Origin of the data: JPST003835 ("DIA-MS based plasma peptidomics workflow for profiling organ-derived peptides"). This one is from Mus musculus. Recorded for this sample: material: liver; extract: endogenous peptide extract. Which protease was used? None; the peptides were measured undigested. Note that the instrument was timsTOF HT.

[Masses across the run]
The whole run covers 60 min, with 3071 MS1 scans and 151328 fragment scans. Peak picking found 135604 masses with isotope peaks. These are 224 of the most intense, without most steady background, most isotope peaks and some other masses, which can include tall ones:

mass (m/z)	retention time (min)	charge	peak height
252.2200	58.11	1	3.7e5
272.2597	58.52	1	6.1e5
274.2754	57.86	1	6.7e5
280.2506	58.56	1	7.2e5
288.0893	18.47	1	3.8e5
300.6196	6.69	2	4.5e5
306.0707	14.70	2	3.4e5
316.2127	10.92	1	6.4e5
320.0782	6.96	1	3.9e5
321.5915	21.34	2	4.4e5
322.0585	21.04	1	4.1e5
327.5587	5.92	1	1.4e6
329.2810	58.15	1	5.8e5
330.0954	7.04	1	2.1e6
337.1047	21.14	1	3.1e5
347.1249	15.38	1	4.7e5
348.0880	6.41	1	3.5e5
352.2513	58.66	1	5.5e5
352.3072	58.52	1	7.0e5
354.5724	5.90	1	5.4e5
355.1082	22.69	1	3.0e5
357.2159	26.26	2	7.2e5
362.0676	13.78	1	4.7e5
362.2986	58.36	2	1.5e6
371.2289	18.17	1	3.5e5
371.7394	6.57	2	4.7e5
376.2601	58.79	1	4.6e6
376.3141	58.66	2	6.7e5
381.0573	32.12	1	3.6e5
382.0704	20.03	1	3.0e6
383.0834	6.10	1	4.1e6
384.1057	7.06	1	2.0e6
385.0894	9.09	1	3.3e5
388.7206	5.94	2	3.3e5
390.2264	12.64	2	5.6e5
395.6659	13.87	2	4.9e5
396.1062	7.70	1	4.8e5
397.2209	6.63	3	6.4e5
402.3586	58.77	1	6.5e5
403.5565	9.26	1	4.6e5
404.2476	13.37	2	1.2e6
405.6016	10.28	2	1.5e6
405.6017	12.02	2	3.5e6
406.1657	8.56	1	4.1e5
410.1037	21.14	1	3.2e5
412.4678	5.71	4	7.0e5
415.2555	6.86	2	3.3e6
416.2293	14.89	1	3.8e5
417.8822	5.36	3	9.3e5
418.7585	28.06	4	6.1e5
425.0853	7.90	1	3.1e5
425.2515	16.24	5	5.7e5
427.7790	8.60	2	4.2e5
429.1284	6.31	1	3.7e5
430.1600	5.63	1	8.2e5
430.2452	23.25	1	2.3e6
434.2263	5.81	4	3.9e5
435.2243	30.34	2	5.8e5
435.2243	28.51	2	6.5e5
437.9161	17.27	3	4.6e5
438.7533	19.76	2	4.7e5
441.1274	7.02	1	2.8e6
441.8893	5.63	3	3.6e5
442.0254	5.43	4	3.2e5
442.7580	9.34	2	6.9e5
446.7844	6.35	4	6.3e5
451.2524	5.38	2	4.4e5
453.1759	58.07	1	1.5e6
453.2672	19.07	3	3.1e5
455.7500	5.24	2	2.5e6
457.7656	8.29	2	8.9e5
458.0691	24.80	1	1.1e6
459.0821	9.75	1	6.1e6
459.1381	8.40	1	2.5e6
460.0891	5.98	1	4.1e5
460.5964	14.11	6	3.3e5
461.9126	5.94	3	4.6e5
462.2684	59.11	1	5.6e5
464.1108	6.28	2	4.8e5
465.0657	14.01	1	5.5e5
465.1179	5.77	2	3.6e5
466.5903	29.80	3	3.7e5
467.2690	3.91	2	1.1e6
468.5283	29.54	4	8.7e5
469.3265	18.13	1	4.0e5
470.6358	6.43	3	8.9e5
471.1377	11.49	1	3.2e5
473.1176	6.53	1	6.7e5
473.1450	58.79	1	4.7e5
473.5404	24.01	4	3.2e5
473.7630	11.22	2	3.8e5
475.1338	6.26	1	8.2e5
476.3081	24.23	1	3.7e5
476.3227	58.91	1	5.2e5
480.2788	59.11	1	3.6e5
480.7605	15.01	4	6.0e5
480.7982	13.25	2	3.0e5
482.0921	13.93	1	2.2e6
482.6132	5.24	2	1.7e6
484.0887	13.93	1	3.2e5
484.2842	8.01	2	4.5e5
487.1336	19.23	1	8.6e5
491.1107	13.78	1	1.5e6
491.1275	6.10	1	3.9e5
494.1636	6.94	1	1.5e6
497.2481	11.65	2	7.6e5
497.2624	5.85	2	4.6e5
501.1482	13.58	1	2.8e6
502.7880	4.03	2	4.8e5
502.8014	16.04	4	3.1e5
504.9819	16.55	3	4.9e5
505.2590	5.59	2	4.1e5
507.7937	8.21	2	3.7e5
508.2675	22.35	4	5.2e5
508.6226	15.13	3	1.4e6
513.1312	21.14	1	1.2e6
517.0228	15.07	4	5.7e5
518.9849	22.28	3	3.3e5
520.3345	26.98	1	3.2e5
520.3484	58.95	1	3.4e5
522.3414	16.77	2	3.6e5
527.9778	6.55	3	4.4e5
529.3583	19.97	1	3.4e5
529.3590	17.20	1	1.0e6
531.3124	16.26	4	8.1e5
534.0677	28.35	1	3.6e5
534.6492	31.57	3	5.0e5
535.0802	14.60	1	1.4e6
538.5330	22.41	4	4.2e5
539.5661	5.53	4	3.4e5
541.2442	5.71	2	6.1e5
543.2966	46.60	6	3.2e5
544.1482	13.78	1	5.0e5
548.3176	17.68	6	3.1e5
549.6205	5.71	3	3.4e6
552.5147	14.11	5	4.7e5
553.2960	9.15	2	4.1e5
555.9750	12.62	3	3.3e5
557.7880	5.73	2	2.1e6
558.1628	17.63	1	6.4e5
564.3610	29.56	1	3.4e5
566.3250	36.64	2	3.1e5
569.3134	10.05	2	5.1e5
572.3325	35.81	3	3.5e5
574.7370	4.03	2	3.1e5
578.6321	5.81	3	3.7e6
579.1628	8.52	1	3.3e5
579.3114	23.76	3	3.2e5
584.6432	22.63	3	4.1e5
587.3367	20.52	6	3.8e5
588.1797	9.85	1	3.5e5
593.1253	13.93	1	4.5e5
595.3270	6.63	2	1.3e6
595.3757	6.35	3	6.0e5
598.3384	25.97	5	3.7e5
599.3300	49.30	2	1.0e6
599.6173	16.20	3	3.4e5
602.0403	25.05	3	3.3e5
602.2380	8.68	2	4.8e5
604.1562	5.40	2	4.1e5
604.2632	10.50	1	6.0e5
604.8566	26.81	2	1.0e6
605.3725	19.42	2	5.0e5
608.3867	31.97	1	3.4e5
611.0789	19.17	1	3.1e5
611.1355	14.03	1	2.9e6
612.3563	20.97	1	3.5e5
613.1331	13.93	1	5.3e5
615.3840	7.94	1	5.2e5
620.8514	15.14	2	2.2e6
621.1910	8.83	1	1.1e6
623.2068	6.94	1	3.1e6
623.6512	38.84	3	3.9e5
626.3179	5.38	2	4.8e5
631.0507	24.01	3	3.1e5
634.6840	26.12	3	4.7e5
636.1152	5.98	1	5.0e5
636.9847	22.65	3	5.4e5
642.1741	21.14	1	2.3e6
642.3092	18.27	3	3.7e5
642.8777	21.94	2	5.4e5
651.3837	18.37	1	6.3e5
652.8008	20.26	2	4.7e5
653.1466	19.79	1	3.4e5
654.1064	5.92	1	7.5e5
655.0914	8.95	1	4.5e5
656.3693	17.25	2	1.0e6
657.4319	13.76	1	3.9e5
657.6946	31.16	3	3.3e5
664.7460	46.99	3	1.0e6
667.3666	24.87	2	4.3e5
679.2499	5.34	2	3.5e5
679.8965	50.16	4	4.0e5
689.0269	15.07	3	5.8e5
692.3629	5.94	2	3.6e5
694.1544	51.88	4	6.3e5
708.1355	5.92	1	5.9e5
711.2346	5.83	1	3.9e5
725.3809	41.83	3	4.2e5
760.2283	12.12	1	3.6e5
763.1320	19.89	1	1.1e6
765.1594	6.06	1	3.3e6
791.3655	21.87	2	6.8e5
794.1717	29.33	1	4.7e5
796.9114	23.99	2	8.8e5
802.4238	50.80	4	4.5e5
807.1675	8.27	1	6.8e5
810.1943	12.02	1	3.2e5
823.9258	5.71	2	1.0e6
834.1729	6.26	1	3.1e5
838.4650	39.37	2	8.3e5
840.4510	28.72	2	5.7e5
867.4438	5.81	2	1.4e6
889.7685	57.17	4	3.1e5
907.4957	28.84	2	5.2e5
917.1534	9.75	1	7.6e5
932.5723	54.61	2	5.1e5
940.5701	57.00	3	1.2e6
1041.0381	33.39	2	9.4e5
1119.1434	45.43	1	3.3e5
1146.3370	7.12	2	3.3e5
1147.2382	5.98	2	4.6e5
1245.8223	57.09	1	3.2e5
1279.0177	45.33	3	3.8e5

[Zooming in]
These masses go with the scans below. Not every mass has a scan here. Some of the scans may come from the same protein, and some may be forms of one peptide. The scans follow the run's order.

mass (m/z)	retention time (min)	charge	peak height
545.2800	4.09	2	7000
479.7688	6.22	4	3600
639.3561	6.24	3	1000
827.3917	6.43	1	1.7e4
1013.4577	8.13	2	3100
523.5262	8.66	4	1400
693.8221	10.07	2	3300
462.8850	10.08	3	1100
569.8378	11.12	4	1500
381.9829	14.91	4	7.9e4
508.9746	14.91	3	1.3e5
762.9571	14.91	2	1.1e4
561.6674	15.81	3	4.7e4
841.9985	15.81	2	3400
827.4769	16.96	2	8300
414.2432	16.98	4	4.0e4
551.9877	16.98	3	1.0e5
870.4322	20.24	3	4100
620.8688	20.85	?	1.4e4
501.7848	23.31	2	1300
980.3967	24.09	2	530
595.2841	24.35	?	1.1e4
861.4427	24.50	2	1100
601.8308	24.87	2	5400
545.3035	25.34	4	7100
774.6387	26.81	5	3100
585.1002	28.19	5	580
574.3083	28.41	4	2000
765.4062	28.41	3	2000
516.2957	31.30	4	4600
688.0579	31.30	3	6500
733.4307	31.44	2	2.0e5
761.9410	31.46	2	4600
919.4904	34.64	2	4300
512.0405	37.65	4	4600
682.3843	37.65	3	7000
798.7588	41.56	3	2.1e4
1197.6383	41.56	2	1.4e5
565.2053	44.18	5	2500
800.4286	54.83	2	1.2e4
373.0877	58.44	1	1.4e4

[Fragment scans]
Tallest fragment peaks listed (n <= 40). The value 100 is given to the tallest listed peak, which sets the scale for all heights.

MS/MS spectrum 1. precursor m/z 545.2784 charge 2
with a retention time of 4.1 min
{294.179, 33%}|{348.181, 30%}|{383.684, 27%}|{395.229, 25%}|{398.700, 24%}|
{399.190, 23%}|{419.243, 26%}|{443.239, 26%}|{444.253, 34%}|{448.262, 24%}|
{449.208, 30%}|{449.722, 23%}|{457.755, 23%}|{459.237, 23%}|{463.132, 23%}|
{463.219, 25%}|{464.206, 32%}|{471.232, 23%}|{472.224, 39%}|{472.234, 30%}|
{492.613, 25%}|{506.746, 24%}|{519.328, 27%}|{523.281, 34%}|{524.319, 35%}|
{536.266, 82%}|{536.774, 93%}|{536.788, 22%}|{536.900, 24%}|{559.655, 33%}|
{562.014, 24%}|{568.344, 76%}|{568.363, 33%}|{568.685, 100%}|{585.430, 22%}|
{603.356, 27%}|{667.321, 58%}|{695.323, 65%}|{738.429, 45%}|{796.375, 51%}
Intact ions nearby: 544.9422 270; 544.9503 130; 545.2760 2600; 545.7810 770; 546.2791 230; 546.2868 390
Leading candidate: RGGAESHTFK (prob. 0.90)
Fragment ions: 294.18 -> y2, 395.23 -> y3, 443.24 -> a5, 463.22 -> b9-H2O^2, 471.23 -> b5, 472.22 -> b9^2, 536.27 -> precursor-H2O^2, 695.32 -> b7, 796.38 -> b8

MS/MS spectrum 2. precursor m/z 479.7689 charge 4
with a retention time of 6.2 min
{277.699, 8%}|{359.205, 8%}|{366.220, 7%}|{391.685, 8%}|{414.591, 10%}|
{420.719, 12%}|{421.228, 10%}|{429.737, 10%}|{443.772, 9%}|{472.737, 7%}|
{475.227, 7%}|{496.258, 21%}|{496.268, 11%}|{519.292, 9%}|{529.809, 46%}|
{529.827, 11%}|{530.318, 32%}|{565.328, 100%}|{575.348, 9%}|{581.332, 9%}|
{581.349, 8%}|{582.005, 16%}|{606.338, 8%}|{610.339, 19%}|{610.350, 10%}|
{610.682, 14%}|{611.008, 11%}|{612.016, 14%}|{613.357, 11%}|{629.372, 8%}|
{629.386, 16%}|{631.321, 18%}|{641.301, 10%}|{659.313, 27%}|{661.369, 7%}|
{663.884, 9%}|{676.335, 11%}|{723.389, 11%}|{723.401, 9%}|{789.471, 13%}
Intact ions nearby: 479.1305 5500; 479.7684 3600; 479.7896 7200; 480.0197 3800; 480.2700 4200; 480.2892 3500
Leading candidate: SSGRSPSKAVAARAAGSTVR (prob. 0.90)
Fragment ions: 420.72 -> b9-H2O^2, 475.23 -> b5, 519.29 -> y5, 529.81 -> y11^2, 565.33 -> y12^2, 581.33 -> y18^3, 610.34 -> y19^3, 629.37 -> y13^2, 631.32 -> a7, 641.30 -> b7-H2O, 659.31 -> b7, 661.37 -> y7, 663.88 -> y14-H2O^2

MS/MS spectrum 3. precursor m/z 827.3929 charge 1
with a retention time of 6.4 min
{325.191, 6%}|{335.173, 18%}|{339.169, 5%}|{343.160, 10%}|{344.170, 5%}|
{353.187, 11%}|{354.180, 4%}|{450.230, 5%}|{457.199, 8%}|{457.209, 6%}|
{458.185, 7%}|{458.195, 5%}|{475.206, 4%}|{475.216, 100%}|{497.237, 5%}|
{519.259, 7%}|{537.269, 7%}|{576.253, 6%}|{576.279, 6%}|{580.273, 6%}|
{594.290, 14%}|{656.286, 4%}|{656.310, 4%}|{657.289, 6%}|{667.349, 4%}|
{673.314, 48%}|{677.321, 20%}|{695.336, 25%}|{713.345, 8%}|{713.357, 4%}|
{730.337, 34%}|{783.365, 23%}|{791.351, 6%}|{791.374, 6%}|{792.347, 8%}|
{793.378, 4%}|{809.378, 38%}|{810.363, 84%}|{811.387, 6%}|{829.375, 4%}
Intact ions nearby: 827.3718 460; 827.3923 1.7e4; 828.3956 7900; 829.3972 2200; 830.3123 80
Leading candidate: PGPTPSGTN (prob. 0.99)
Fragment ions: 335.17 -> b4-H2O, 343.16 -> int(TPSG), 353.19 -> b4, 450.23 -> b5, 457.20 -> y5-H2O, 458.19 -> y5-NH3, 475.22 -> y5, 519.26 -> b6-H2O, 537.27 -> b6, 576.25 -> y6, 576.28 -> b7-H2O, 594.29 -> b7, 656.29 -> y7-NH3, 673.31 -> y7, 677.32 -> b8-H2O, 695.34 -> b8, 730.34 -> y8, 809.38 -> precursor-H2O, 810.36 -> precursor-NH3

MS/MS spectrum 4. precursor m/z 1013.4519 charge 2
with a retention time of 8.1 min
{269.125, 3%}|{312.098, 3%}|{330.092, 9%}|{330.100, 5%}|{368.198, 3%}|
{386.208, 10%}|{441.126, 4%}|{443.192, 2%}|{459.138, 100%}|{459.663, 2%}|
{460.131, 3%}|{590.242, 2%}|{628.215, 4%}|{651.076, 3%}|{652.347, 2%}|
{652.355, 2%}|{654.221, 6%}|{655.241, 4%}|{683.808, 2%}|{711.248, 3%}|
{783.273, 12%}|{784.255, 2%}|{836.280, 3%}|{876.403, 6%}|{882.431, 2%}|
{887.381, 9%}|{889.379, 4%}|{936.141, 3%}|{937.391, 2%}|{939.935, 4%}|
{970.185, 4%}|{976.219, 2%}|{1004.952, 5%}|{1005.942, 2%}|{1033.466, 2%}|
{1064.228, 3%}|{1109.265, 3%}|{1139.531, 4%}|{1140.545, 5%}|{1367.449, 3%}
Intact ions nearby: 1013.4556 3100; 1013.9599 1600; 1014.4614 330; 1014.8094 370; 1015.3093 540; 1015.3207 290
Leading candidate: KAADPPAENSSAPEAEQGGAE (prob. 0.60)
Fragment ions: 368.20 -> b4-H2O, 386.21 -> b4, 443.19 -> y5-H2O, 590.24 -> y6, 887.38 -> y9, 939.94 -> b20^2, 1004.95 -> precursor-NH3^2, 1139.53 -> b12

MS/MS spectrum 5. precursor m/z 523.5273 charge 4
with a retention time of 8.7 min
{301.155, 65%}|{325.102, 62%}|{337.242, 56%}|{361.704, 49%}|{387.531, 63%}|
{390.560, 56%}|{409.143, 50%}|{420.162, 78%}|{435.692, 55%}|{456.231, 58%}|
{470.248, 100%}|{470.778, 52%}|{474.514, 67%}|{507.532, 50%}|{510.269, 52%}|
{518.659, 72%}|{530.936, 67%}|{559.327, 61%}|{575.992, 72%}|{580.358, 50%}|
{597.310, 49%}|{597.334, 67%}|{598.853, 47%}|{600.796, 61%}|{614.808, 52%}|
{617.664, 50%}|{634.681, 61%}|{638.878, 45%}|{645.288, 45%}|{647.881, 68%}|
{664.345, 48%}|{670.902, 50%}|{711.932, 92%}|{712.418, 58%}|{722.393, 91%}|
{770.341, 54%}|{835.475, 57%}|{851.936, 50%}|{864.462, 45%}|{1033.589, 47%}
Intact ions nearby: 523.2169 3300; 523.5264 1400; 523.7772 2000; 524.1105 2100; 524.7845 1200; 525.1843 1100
Leading candidate: [Acetyl]-M[Oxidation]NNQKQQKPTLSGQRFK (prob. 0.90)
Fragment ions: 361.70 -> y6^2, 634.68 -> y16^3, 722.39 -> y6, 835.48 -> y7, 1033.59 -> y9

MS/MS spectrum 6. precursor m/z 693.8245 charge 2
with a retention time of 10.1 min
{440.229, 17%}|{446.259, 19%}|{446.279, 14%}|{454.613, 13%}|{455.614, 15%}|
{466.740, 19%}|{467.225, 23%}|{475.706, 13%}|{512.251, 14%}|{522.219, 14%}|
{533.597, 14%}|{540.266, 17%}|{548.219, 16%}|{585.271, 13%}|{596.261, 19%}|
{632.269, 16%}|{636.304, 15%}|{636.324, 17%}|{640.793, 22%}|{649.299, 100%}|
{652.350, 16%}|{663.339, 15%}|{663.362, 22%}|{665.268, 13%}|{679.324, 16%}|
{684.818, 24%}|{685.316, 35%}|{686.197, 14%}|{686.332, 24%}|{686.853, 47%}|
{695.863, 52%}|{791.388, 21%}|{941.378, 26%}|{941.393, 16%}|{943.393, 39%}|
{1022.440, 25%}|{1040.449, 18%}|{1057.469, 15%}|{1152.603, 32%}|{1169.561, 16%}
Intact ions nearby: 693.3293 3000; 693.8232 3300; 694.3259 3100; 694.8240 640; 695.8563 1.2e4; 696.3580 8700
Leading candidate: DTLHETEDVKEA (prob. 0.99)
Fragment ions: 446.26 -> y4, 467.23 -> b4, 596.26 -> b5, 636.30 -> y11^2, 640.79 -> b11-NH3^2, 649.30 -> b11^2, 684.82 -> precursor-H2O^2, 685.32 -> precursor-NH3^2, 791.39 -> y7, 941.38 -> b8, 1022.44 -> b9-H2O, 1040.45 -> b9, 1057.47 -> y9

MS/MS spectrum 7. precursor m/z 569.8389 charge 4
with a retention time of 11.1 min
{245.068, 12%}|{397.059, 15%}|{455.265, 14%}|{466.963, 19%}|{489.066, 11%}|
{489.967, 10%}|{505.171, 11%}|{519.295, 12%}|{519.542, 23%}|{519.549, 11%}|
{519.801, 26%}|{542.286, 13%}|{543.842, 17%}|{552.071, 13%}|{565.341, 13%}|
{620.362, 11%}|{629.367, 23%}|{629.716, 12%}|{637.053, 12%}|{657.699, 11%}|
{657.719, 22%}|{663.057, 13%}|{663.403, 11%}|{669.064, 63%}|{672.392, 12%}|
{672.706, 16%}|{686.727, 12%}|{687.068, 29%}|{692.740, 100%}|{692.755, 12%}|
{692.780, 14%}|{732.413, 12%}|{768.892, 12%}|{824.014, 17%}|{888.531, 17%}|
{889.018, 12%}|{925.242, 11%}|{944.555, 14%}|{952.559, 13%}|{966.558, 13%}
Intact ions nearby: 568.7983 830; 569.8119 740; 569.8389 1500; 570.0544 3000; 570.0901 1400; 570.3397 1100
Leading candidate: SLATQEGEWKALKRKKFKK (prob. 0.90)
Fragment ions: 565.34 -> precursor-H2O^4, 669.06 -> y16^3, 692.74 -> y17^3, 824.01 -> y13^2, 888.53 -> y14^2, 952.56 -> y15^2

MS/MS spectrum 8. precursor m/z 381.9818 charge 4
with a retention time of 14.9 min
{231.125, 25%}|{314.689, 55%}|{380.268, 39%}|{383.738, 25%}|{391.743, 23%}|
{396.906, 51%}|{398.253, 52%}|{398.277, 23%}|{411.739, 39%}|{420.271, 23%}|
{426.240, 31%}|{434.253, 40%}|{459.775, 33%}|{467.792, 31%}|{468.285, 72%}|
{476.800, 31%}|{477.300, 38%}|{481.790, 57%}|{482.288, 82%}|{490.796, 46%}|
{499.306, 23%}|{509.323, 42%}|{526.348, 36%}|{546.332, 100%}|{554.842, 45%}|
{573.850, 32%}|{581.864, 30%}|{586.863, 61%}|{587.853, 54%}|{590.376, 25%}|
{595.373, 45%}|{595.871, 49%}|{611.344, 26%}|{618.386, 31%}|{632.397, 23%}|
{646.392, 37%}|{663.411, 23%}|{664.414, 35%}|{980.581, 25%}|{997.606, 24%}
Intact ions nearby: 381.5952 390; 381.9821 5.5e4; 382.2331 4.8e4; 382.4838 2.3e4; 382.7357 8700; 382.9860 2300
Leading candidate: QLRKHFGIKVPTT (prob. 0.99)
Fragment ions: 398.25 -> b3, 398.28 -> int(GIKV), 434.25 -> b7^2, 481.79 -> b8-H2O^2, 482.29 -> b8-NH3^2, 490.80 -> b8^2, 509.32 -> b4-NH3, 526.35 -> b4, 546.33 -> b9-NH3^2, 554.84 -> b9^2, 595.37 -> b10-H2O^2, 595.87 -> b10-NH3^2, 663.41 -> b5, 980.58 -> b8

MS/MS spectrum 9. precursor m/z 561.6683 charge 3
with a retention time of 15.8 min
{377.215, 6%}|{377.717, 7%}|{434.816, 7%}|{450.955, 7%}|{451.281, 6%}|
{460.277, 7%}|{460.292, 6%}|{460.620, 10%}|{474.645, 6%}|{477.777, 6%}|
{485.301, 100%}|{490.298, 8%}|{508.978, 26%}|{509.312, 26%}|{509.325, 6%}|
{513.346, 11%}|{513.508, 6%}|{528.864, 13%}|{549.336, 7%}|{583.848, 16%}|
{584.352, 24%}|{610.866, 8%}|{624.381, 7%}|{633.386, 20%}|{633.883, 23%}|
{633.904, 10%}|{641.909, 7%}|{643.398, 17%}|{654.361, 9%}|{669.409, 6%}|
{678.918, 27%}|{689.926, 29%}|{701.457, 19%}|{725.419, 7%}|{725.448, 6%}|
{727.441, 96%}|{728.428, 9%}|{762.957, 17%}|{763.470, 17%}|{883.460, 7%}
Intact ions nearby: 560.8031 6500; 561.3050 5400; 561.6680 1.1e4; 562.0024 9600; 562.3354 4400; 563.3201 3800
Leading candidate: SAAPAGGDKKVIATKVLG (prob. 0.90)
Fragment ions: 485.30 -> y15^3, 508.98 -> y16^3, 509.31 -> y16^3 M+1, 528.86 -> y10^2, 643.40 -> y13^2, 678.92 -> y14^2, 701.46 -> y7, 727.44 -> y15^2, 762.96 -> y16^2, 883.46 -> b10

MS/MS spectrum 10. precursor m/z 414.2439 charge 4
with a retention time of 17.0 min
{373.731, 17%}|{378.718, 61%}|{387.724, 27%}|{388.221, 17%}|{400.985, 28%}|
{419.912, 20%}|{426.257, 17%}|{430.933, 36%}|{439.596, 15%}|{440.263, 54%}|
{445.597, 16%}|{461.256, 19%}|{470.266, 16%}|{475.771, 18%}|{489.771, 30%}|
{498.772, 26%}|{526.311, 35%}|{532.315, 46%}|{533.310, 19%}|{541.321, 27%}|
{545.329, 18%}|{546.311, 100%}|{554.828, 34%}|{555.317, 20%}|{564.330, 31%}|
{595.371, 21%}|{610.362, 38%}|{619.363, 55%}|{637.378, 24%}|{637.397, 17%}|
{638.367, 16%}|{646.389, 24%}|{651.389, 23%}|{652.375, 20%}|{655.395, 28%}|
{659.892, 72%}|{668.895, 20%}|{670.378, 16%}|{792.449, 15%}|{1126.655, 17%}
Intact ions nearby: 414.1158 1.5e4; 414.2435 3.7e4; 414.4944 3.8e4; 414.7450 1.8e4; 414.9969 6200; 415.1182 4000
Relative to scan 8, this peptide measures about 129.05 Da heavier. Moved by the same mass, divided by the ion's charge: that scan's b4 to 655.40 (b5 here), b5 to 792.45 (b6 here), b7^2 to 498.77 (b8^2 here), b8^2 to 555.32 (b9^2 here), b9^2 to 619.36 (b10^2 here).
Leading candidate: EQLRKHFGIKVPTT (prob. 0.99)
Fragment ions: 387.72 -> b6-H2O^2, 388.22 -> b6-NH3^2, 461.26 -> b7-H2O^2, 470.27 -> b7^2, 489.77 -> b8-H2O^2, 498.77 -> b8^2, 545.33 -> y5, 546.31 -> b9-H2O^2, 555.32 -> b9^2, 564.33 -> y10^2, 610.36 -> b10-H2O^2, 619.36 -> b10^2, 637.38 -> b5-H2O, 638.37 -> b5-NH3, 655.40 -> b5, 659.89 -> b11-H2O^2, 668.90 -> b11^2, 792.45 -> b6

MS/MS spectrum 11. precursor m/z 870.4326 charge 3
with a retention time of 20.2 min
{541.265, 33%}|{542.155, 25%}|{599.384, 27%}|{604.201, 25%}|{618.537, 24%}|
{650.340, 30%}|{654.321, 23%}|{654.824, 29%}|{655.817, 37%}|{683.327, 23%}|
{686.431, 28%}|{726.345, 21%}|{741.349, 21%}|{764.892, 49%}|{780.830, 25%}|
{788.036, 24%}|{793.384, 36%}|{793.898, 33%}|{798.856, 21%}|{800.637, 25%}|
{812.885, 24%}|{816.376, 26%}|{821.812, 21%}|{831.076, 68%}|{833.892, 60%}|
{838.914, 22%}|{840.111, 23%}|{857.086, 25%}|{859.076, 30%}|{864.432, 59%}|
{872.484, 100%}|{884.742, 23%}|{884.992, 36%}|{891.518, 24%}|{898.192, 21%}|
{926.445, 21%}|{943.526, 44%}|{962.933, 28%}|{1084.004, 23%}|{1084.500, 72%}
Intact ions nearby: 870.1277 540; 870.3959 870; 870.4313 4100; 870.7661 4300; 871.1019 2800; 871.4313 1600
Leading candidate: unassigned

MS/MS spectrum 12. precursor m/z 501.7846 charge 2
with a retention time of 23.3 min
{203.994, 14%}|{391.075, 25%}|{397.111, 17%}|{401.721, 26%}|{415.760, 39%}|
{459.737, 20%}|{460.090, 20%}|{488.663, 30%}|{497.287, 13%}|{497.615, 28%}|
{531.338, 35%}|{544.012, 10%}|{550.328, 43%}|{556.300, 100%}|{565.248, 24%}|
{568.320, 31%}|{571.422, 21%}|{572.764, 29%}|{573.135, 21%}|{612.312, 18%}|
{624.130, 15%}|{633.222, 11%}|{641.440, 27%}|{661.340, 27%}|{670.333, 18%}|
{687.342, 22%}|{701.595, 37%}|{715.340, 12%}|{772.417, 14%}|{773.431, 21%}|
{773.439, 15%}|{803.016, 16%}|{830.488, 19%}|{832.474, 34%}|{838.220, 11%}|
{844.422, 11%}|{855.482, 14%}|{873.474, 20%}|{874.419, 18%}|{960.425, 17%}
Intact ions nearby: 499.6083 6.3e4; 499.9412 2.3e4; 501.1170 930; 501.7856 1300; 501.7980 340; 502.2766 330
Leading candidate: none found

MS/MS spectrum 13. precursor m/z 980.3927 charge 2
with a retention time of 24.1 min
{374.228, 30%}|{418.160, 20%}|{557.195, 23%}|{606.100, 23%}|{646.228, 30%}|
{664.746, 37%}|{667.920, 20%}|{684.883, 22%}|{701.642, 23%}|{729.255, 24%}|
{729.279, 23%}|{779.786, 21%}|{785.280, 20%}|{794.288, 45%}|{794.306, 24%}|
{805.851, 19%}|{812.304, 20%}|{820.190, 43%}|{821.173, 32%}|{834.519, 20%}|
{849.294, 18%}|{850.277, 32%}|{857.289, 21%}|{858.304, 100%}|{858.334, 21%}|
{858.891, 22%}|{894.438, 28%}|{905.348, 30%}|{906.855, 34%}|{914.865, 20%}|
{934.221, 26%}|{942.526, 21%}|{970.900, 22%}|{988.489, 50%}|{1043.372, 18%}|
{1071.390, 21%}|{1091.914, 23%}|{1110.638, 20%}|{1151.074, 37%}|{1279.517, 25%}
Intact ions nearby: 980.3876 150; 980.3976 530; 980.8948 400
Leading candidate: HASEEEEEEEEEEELL (prob. 0.90)
Fragment ions: 374.23 -> y3, 664.75 -> b11^2, 729.26 -> b12^2, 794.29 -> b7-H2O, 812.30 -> b7, 849.29 -> b14-H2O^2, 858.30 -> b14^2, 914.87 -> b15^2

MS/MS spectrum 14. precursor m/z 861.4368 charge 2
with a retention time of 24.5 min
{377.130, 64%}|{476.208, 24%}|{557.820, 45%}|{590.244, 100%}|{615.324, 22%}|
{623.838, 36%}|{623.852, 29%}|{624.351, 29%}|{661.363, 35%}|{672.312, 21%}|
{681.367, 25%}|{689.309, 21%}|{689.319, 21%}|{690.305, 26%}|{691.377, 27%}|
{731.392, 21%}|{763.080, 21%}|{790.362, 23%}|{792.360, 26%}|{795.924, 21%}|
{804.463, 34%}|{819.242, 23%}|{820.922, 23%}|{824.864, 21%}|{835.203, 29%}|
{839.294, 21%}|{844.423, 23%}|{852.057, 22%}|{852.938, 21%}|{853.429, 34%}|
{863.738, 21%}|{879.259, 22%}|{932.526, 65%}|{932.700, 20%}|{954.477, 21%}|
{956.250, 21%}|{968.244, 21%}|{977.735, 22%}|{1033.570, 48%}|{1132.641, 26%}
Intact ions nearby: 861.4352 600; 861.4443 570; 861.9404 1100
Leading candidate: VTTFKNLQTVNVDEN (prob. 0.99)
Fragment ions: 377.13 -> y3, 476.21 -> y4, 557.82 -> b10-H2O^2, 590.24 -> y5, 615.32 -> b11-NH3^2, 623.84 -> b11^2, 689.31 -> y6, 691.38 -> b6, 790.36 -> y7, 804.46 -> b7, 852.94 -> precursor-NH3^2, 932.53 -> b8, 1033.57 -> b9, 1132.64 -> b10

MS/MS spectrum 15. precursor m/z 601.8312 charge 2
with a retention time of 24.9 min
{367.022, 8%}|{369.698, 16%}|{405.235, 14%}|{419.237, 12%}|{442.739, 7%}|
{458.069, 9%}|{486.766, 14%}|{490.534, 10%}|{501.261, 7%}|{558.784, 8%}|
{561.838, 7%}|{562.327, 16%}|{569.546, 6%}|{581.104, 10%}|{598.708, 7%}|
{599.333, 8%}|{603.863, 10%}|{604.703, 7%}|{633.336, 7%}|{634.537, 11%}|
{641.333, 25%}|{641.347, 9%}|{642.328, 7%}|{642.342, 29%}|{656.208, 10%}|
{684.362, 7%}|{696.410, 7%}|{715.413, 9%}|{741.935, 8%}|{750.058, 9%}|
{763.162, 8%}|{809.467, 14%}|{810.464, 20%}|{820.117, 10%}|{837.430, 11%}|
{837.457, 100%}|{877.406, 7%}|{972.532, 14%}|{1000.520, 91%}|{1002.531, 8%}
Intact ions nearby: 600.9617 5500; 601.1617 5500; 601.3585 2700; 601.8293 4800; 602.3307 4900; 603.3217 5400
Leading candidate: ERVGAGAPVYLA (prob. 0.85)
Fragment ions: 369.70 -> b8^2, 419.24 -> b9^2, 562.33 -> y5, 641.33 -> b7, 809.47 -> a9, 837.46 -> b9, 972.53 -> a10, 1000.52 -> b10

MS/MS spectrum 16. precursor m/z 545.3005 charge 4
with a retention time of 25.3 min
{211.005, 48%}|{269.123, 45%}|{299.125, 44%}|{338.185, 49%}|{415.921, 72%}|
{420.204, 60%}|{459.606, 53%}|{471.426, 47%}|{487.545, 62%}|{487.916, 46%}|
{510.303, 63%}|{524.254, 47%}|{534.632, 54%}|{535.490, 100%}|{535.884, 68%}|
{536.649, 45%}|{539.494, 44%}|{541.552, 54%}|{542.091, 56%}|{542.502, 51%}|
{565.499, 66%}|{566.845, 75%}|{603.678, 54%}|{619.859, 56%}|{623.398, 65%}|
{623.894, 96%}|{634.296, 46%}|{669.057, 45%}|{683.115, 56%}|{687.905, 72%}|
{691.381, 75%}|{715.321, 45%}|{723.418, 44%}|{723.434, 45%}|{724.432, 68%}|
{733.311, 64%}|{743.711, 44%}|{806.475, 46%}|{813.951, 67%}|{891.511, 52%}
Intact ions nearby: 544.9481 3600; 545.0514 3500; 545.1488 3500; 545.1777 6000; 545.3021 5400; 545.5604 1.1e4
Leading candidate: HQGPPDTAEIIKSLPQKYR (prob. 0.99)
Fragment ions: 338.19 -> y2, 415.92 -> y10^3, 420.20 -> b4, 510.30 -> y8^2, 566.85 -> y9^2, 623.40 -> y10^2, 623.89 -> y10^2 M+1, 687.91 -> y11^2, 691.38 -> y5, 715.32 -> b7-H2O, 723.43 -> y12^2, 891.51 -> y7

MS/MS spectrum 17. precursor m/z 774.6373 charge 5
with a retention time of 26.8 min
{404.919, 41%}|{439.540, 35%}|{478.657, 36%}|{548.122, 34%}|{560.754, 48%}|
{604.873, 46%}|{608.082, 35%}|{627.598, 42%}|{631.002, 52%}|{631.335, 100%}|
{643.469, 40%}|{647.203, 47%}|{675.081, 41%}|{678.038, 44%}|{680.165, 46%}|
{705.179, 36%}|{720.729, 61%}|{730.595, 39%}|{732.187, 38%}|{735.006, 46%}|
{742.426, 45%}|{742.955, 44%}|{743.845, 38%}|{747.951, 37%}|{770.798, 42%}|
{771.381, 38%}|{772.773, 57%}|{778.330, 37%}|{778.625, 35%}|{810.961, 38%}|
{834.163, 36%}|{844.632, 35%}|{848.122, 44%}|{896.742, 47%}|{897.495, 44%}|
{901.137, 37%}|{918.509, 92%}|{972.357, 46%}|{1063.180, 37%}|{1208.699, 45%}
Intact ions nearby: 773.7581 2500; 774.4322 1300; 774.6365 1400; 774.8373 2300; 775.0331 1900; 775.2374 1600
Leading candidate: unidentified

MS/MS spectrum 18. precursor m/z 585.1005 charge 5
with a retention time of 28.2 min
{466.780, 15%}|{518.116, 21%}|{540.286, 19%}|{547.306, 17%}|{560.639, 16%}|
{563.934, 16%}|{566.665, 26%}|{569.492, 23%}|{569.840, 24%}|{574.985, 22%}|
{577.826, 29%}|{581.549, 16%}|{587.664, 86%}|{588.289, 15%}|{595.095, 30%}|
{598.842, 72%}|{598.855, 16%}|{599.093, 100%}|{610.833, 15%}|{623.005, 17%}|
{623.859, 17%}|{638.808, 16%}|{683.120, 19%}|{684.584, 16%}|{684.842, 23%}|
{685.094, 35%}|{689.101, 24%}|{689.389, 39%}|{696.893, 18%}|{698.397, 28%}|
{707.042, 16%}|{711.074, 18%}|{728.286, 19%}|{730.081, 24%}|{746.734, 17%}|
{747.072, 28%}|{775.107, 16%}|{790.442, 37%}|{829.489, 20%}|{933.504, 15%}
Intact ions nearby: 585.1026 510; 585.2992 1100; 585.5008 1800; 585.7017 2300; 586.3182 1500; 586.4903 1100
Leading candidate: unassigned

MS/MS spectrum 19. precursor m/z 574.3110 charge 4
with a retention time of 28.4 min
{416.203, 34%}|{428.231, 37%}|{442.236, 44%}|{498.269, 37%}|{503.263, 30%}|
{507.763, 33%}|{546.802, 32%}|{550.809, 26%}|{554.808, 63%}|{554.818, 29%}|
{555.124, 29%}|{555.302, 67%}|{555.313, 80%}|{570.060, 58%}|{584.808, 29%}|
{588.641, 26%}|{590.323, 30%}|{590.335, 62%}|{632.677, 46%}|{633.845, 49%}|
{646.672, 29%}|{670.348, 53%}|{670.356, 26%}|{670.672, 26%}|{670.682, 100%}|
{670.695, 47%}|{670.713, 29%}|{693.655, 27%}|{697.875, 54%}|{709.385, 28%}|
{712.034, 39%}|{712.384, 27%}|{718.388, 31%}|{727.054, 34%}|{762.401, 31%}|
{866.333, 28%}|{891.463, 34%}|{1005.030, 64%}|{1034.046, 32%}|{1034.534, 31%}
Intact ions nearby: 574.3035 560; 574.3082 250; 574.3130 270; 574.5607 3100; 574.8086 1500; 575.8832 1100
Leading candidate: KPREDGAQLLASQEKELDLGP (prob. 0.90)
Fragment ions: 498.27 -> b9^2, 554.81 -> b10^2, 570.06 -> precursor-NH3^4, 590.32 -> b11^2, 633.85 -> b12^2, 670.35 -> b18^3, 670.68 -> b18^3 M+1, 697.88 -> b13^2, 727.05 -> b20^3, 762.40 -> b14^2, 1005.03 -> b18^2

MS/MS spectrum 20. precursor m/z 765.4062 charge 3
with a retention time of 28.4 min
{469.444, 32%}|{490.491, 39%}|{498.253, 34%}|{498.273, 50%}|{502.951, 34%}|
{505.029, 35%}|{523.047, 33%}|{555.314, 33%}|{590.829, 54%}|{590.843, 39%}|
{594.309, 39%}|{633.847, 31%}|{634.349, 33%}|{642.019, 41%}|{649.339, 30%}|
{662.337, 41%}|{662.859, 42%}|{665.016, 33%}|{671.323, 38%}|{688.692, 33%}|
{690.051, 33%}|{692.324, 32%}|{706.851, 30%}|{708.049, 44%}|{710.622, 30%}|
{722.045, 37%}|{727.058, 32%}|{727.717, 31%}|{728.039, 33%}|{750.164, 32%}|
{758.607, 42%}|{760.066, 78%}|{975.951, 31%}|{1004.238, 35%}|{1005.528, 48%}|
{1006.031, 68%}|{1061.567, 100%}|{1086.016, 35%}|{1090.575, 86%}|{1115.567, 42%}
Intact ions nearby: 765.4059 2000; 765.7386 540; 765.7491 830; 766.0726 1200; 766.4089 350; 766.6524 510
Leading candidate: KPREDGAQLLASQEKELDLGP (prob. 0.60)
Fragment ions: 498.27 -> b9^2, 633.85 -> b12^2, 634.35 -> b12^2 M+1, 1061.57 -> b19^2, 1115.57 -> y10

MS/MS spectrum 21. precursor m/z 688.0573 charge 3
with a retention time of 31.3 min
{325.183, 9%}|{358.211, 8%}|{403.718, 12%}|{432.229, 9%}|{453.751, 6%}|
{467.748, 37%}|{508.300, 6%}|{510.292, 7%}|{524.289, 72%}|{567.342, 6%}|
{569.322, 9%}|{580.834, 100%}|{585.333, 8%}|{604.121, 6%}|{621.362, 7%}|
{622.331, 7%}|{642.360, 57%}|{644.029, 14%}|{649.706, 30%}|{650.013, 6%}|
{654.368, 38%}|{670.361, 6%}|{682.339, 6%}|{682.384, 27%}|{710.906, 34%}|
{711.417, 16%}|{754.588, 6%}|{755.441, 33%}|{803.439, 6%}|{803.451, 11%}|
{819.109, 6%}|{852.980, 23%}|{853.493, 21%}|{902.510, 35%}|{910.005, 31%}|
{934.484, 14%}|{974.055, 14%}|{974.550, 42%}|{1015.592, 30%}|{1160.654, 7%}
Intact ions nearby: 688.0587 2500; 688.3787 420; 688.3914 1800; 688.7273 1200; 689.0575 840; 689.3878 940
Leading candidate: SIRHNPTGAILFLGQVNKP (prob. 0.99)
Fragment ions: 358.21 -> y3, 403.72 -> b7^2, 432.23 -> b8^2, 467.75 -> b9^2, 508.30 -> y9^2, 524.29 -> b10^2, 569.32 -> y16^3, 580.83 -> b11^2, 585.33 -> y5, 642.36 -> y6, 654.37 -> b12^2, 682.38 -> precursor-NH3^3, 710.91 -> b13^2, 755.44 -> y7, 803.45 -> b15^2, 852.98 -> b16^2, 902.51 -> y8, 910.01 -> b17^2, 934.48 -> b9, 974.06 -> b18^2, 1015.59 -> y9, 1160.65 -> b11

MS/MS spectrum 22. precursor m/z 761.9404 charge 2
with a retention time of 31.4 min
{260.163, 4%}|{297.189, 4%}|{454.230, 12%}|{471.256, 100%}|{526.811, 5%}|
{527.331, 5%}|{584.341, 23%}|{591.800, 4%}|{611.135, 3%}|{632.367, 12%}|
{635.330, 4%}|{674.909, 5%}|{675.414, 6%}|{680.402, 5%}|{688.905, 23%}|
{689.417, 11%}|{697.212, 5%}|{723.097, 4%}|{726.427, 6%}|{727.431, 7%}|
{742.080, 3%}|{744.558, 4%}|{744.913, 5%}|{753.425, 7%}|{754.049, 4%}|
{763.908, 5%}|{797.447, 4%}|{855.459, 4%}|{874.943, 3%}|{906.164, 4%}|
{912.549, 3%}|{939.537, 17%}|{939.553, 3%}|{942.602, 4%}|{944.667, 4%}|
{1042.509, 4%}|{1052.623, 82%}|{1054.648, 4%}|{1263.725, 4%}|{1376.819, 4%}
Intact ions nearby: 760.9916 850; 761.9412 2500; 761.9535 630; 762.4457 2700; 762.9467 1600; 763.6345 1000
Leading candidate: GRVTIAQGGVLPNIQ (prob. 0.90)
Fragment ions: 260.16 -> y2, 454.23 -> y4-NH3, 471.26 -> y4, 526.81 -> b11^2, 527.33 -> b5, 584.34 -> y5, 632.37 -> b13^2, 688.91 -> b14^2, 726.43 -> b7, 753.43 -> precursor-NH3^2, 797.45 -> y8, 939.54 -> b10, 1052.62 -> b11, 1263.73 -> b13, 1376.82 -> b14

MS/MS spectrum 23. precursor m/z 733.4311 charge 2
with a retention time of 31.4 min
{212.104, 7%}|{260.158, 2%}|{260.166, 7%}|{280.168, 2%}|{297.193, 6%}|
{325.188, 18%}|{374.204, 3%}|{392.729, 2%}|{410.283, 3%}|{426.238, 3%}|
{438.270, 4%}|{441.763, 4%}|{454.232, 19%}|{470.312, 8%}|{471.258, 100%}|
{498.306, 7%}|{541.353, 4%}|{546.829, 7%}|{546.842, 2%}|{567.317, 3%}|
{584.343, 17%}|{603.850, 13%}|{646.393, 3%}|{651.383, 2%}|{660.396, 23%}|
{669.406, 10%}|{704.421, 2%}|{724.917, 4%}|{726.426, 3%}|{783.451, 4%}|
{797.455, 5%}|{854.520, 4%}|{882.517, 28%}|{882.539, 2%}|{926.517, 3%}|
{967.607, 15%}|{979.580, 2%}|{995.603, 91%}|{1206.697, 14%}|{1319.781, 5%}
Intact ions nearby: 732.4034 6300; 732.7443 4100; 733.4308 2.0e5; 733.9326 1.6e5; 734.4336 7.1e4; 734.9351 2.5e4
Against scan 22, this peptide measures about 57.02 Da lighter. The peaks in common include scan 22's y2, y4, y5 and y8. Moved by the same mass, divided by the ion's charge: that scan's b5 to 470.31 (b4 here), b7 to 669.41 (b6 here), b10 to 882.52 (b9 here), b11 to 995.60 (b10 here), b11^2 to 498.31 (b10^2 here).
Leading candidate: RVTIAQGGVLPNIQ (prob. 0.99)
Fragment ions: 212.10 -> int(PN), 260.16 -> y2, 325.19 -> int(LPN), 374.20 -> y3, 438.27 -> int(LPNI), 441.76 -> b9^2, 454.23 -> y4-NH3, 470.31 -> b4, 471.26 -> y4, 498.31 -> b10^2, 541.35 -> b5, 546.83 -> b11^2, 567.32 -> y5-NH3, 584.34 -> y5, 603.85 -> b12^2, 660.40 -> b13^2, 669.41 -> b6, 724.92 -> precursor-NH3^2, 726.43 -> b7, 783.45 -> b8, 797.46 -> y8, 854.52 -> a9, 882.52 -> b9, 967.61 -> a10, 995.60 -> b10, 1206.70 -> b12, 1319.78 -> b13

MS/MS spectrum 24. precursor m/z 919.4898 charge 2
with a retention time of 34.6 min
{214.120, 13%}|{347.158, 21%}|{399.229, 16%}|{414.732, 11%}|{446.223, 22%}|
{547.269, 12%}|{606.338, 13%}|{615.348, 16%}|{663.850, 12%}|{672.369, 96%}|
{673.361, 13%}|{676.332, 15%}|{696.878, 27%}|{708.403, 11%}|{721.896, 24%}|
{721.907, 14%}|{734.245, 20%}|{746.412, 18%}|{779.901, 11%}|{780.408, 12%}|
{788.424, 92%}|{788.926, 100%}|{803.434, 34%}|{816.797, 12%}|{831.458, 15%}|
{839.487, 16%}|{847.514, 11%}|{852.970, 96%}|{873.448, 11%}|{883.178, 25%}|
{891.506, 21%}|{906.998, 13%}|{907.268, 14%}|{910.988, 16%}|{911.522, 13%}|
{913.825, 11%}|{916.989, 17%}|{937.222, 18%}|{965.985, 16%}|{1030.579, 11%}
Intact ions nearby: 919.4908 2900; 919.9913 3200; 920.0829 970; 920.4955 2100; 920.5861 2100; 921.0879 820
Leading candidate: YVPVTTFKNLQTVNVD (prob. 0.90)
Fragment ions: 347.16 -> y3, 446.22 -> y4, 547.27 -> y5, 696.88 -> b12^2, 746.41 -> b13^2, 779.90 -> y14-NH3^2, 780.41 -> y14-NH3^2 M+1, 788.42 -> y7, 803.43 -> b14^2, 852.97 -> b15^2

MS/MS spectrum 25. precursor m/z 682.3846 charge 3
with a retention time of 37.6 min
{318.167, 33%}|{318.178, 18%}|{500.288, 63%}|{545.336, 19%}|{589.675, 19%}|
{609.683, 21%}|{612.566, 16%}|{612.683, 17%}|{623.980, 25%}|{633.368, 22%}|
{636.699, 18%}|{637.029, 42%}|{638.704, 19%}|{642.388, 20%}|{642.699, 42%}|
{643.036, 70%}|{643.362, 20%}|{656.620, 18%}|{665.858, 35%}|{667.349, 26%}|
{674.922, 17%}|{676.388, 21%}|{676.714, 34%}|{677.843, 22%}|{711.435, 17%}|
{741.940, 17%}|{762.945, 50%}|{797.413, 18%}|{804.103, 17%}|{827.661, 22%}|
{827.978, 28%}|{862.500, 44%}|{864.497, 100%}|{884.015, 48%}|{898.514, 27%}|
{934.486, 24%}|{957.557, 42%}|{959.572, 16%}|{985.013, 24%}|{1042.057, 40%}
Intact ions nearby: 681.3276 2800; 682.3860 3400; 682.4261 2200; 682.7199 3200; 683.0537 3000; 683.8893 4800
Compared with scan 10, the neutral mass is about 391.19 Da heavier. The peaks in common include that scan's y5. Moved by the same mass, divided by the ion's charge: that scan's b7^2 to 665.86 (b10^2 here), b11^2 to 864.50 (b14^2 here).
Leading candidate: MFLEQLRKHFGIKVPTT (prob. 0.99)
Fragment ions: 318.17 -> y3, 500.29 -> y9^2, 545.34 -> y5, 633.37 -> y11-H2O^2, 638.70 -> y16^3, 642.39 -> y11^2, 665.86 -> b10^2, 676.39 -> precursor-H2O^3, 676.71 -> precursor-NH3^3, 762.95 -> y13^2, 862.50 -> y8, 864.50 -> b14^2, 884.02 -> y15^2, 957.56 -> y16^2

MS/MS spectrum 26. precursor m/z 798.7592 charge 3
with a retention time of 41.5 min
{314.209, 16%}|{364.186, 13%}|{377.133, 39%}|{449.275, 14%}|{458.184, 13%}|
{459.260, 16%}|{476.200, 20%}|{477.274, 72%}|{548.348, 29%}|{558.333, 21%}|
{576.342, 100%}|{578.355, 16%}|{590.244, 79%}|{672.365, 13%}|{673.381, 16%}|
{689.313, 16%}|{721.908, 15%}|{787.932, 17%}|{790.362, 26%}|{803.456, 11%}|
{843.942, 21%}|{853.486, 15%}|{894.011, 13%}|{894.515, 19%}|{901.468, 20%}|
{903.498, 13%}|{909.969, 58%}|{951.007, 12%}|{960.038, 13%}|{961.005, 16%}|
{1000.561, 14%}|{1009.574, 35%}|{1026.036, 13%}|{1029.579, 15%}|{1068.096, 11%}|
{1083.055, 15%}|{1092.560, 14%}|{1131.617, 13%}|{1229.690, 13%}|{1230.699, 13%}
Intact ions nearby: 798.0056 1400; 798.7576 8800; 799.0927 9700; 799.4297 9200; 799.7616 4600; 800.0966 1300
Relative to scan 14, the neutral mass is about 672.40 Da heavier. The peaks in common include scan 14's y3, y4, y5, y6 and y7. Shifted by that mass, divided by the ion's charge: scan 14's b11^2 to 960.04 (b17^2 here).
Leading candidate: LVTYVPVTTFKNLQTVNVDEN (prob. 0.99)
Fragment ions: 314.21 -> b3, 364.19 -> int(VTY), 377.13 -> y3, 449.28 -> a4, 459.26 -> b4-H2O, 476.20 -> y4, 477.27 -> b4, 548.35 -> a5, 558.33 -> b5-H2O, 576.34 -> b5, 590.24 -> y5, 689.31 -> y6, 790.36 -> y7, 853.49 -> b15^2, 894.01 -> b16-H2O^2, 894.52 -> b16-H2O^2 M+1, 909.97 -> y16^2, 960.04 -> b17^2, 1000.56 -> b18-H2O^2, 1009.57 -> b18^2, 1083.06 -> y19-NH3^2, 1131.62 -> b20^2

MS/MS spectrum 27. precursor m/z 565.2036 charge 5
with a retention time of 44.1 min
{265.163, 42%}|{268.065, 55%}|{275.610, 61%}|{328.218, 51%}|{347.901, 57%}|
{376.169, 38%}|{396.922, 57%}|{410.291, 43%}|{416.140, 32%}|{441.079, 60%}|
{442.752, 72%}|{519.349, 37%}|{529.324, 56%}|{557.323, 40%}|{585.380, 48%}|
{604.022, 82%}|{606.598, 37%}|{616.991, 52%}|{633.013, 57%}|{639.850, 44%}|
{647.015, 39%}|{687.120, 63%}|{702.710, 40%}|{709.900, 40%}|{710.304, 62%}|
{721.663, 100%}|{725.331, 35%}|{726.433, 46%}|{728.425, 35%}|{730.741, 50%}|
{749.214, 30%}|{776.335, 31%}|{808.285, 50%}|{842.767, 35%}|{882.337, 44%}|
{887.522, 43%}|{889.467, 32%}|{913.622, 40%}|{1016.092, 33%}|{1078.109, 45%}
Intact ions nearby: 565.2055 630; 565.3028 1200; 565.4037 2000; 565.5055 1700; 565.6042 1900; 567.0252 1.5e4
Leading candidate: unknown

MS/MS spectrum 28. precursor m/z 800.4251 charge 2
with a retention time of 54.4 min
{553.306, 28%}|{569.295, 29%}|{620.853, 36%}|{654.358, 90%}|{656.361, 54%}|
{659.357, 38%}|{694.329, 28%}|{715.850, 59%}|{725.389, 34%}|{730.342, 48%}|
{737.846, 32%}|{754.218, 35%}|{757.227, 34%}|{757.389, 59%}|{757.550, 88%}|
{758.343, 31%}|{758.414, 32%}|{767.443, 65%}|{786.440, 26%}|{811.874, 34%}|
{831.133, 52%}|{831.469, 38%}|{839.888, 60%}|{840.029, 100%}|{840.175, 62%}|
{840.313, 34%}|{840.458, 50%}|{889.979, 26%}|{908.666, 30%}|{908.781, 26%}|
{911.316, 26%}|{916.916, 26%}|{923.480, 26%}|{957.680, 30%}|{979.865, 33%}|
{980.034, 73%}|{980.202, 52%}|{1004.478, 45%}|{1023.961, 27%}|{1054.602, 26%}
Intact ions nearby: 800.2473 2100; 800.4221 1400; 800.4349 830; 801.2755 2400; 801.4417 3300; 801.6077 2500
Leading candidate: unknown

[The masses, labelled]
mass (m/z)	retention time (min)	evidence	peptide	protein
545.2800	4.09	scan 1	RGGAESHTFK	Crip1
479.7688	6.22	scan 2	SSGRSPSKAVAARAAGSTVR	Sec61b
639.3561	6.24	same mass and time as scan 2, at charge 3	SSGRSPSKAVAARAAGSTVR	Sec61b
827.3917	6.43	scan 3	PGPTPSGTN	Sec61b
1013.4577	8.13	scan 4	KAADPPAENSSAPEAEQGGAE (uncertain)	Ybx1, if the peptide is right
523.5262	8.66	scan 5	[Acetyl]-M[Oxidation]NNQKQQKPTLSGQRFK	Bzw1
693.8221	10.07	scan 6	DTLHETEDVKEA	Uqcrb
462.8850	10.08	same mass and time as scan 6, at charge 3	DTLHETEDVKEA	Uqcrb
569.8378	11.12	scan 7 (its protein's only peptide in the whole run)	SLATQEGEWKALKRKKFKK	Nop14 (rests on one peptide)
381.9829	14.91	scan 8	QLRKHFGIKVPTT	Slc25a10
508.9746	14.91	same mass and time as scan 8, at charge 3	QLRKHFGIKVPTT	Slc25a10
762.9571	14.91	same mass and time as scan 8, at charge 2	QLRKHFGIKVPTT	Slc25a10
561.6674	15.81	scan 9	SAAPAGGDKKVIATKVLG	Ybx1
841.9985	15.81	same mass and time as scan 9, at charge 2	SAAPAGGDKKVIATKVLG	Ybx1
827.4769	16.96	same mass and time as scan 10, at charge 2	EQLRKHFGIKVPTT	Slc25a10
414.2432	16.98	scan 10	EQLRKHFGIKVPTT	Slc25a10
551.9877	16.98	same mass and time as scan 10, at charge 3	EQLRKHFGIKVPTT	Slc25a10
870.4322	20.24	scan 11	unknown	-
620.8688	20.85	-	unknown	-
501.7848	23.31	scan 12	unknown	-
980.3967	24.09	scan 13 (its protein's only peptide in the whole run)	HASEEEEEEEEEEELL	Mterf4 (rests on one peptide)
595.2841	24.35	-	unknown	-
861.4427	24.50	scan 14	VTTFKNLQTVNVDEN	Rpl31
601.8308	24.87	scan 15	ERVGAGAPVYLA	H2ac4 (or a close relative)
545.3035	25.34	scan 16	HQGPPDTAEIIKSLPQKYR	Kgd4
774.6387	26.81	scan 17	unknown	-
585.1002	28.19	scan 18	unknown	-
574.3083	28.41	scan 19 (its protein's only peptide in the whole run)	KPREDGAQLLASQEKELDLGP	Mrps30 (rests on one peptide)
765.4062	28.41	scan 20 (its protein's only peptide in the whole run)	KPREDGAQLLASQEKELDLGP (uncertain)	Mrps30, if the peptide is right (rests on one peptide)
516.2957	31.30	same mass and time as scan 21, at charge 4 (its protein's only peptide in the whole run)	SIRHNPTGAILFLGQVNKP	Serpine2 (rests on one peptide)
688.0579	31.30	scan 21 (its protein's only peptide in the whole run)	SIRHNPTGAILFLGQVNKP	Serpine2 (rests on one peptide)
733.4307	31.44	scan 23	RVTIAQGGVLPNIQ	H2ac4 (or a close relative)
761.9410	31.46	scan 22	GRVTIAQGGVLPNIQ	H2ac4 (or a close relative)
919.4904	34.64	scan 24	YVPVTTFKNLQTVNVD	Rpl31
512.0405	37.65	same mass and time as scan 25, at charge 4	MFLEQLRKHFGIKVPTT	Slc25a10
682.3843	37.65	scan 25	MFLEQLRKHFGIKVPTT	Slc25a10
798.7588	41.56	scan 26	LVTYVPVTTFKNLQTVNVDEN	Rpl31
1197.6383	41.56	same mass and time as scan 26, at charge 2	LVTYVPVTTFKNLQTVNVDEN	Rpl31
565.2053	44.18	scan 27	unknown	-
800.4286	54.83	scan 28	unknown	-
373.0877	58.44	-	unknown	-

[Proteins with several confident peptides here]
- Scans 2 and 3: 2 peptides of Protein transport protein Sec61 subunit beta (Sec61b, Q9CQS8). These scans cover residues 2-10 and 13-32 of its 96 residues.
- Scans 8, 10 and 25: 3 peptides of Mitochondrial dicarboxylate carrier (Slc25a10, Q9QZD8). These scans cover residues 271-287 of its 287 residues.
- Scans 14, 24 and 26: 3 peptides of Large ribosomal subunit protein eL31 (Rpl31, P62900). These scans cover residues 105-125 of its 125 residues.
- Scans 15, 22 and 23: 3 peptides of Histone H2A type 1-B (H2ac4, C0HKE1). These scans cover residues 42-53 and 99-113 of its 130 residues. Each could also come from a close relative.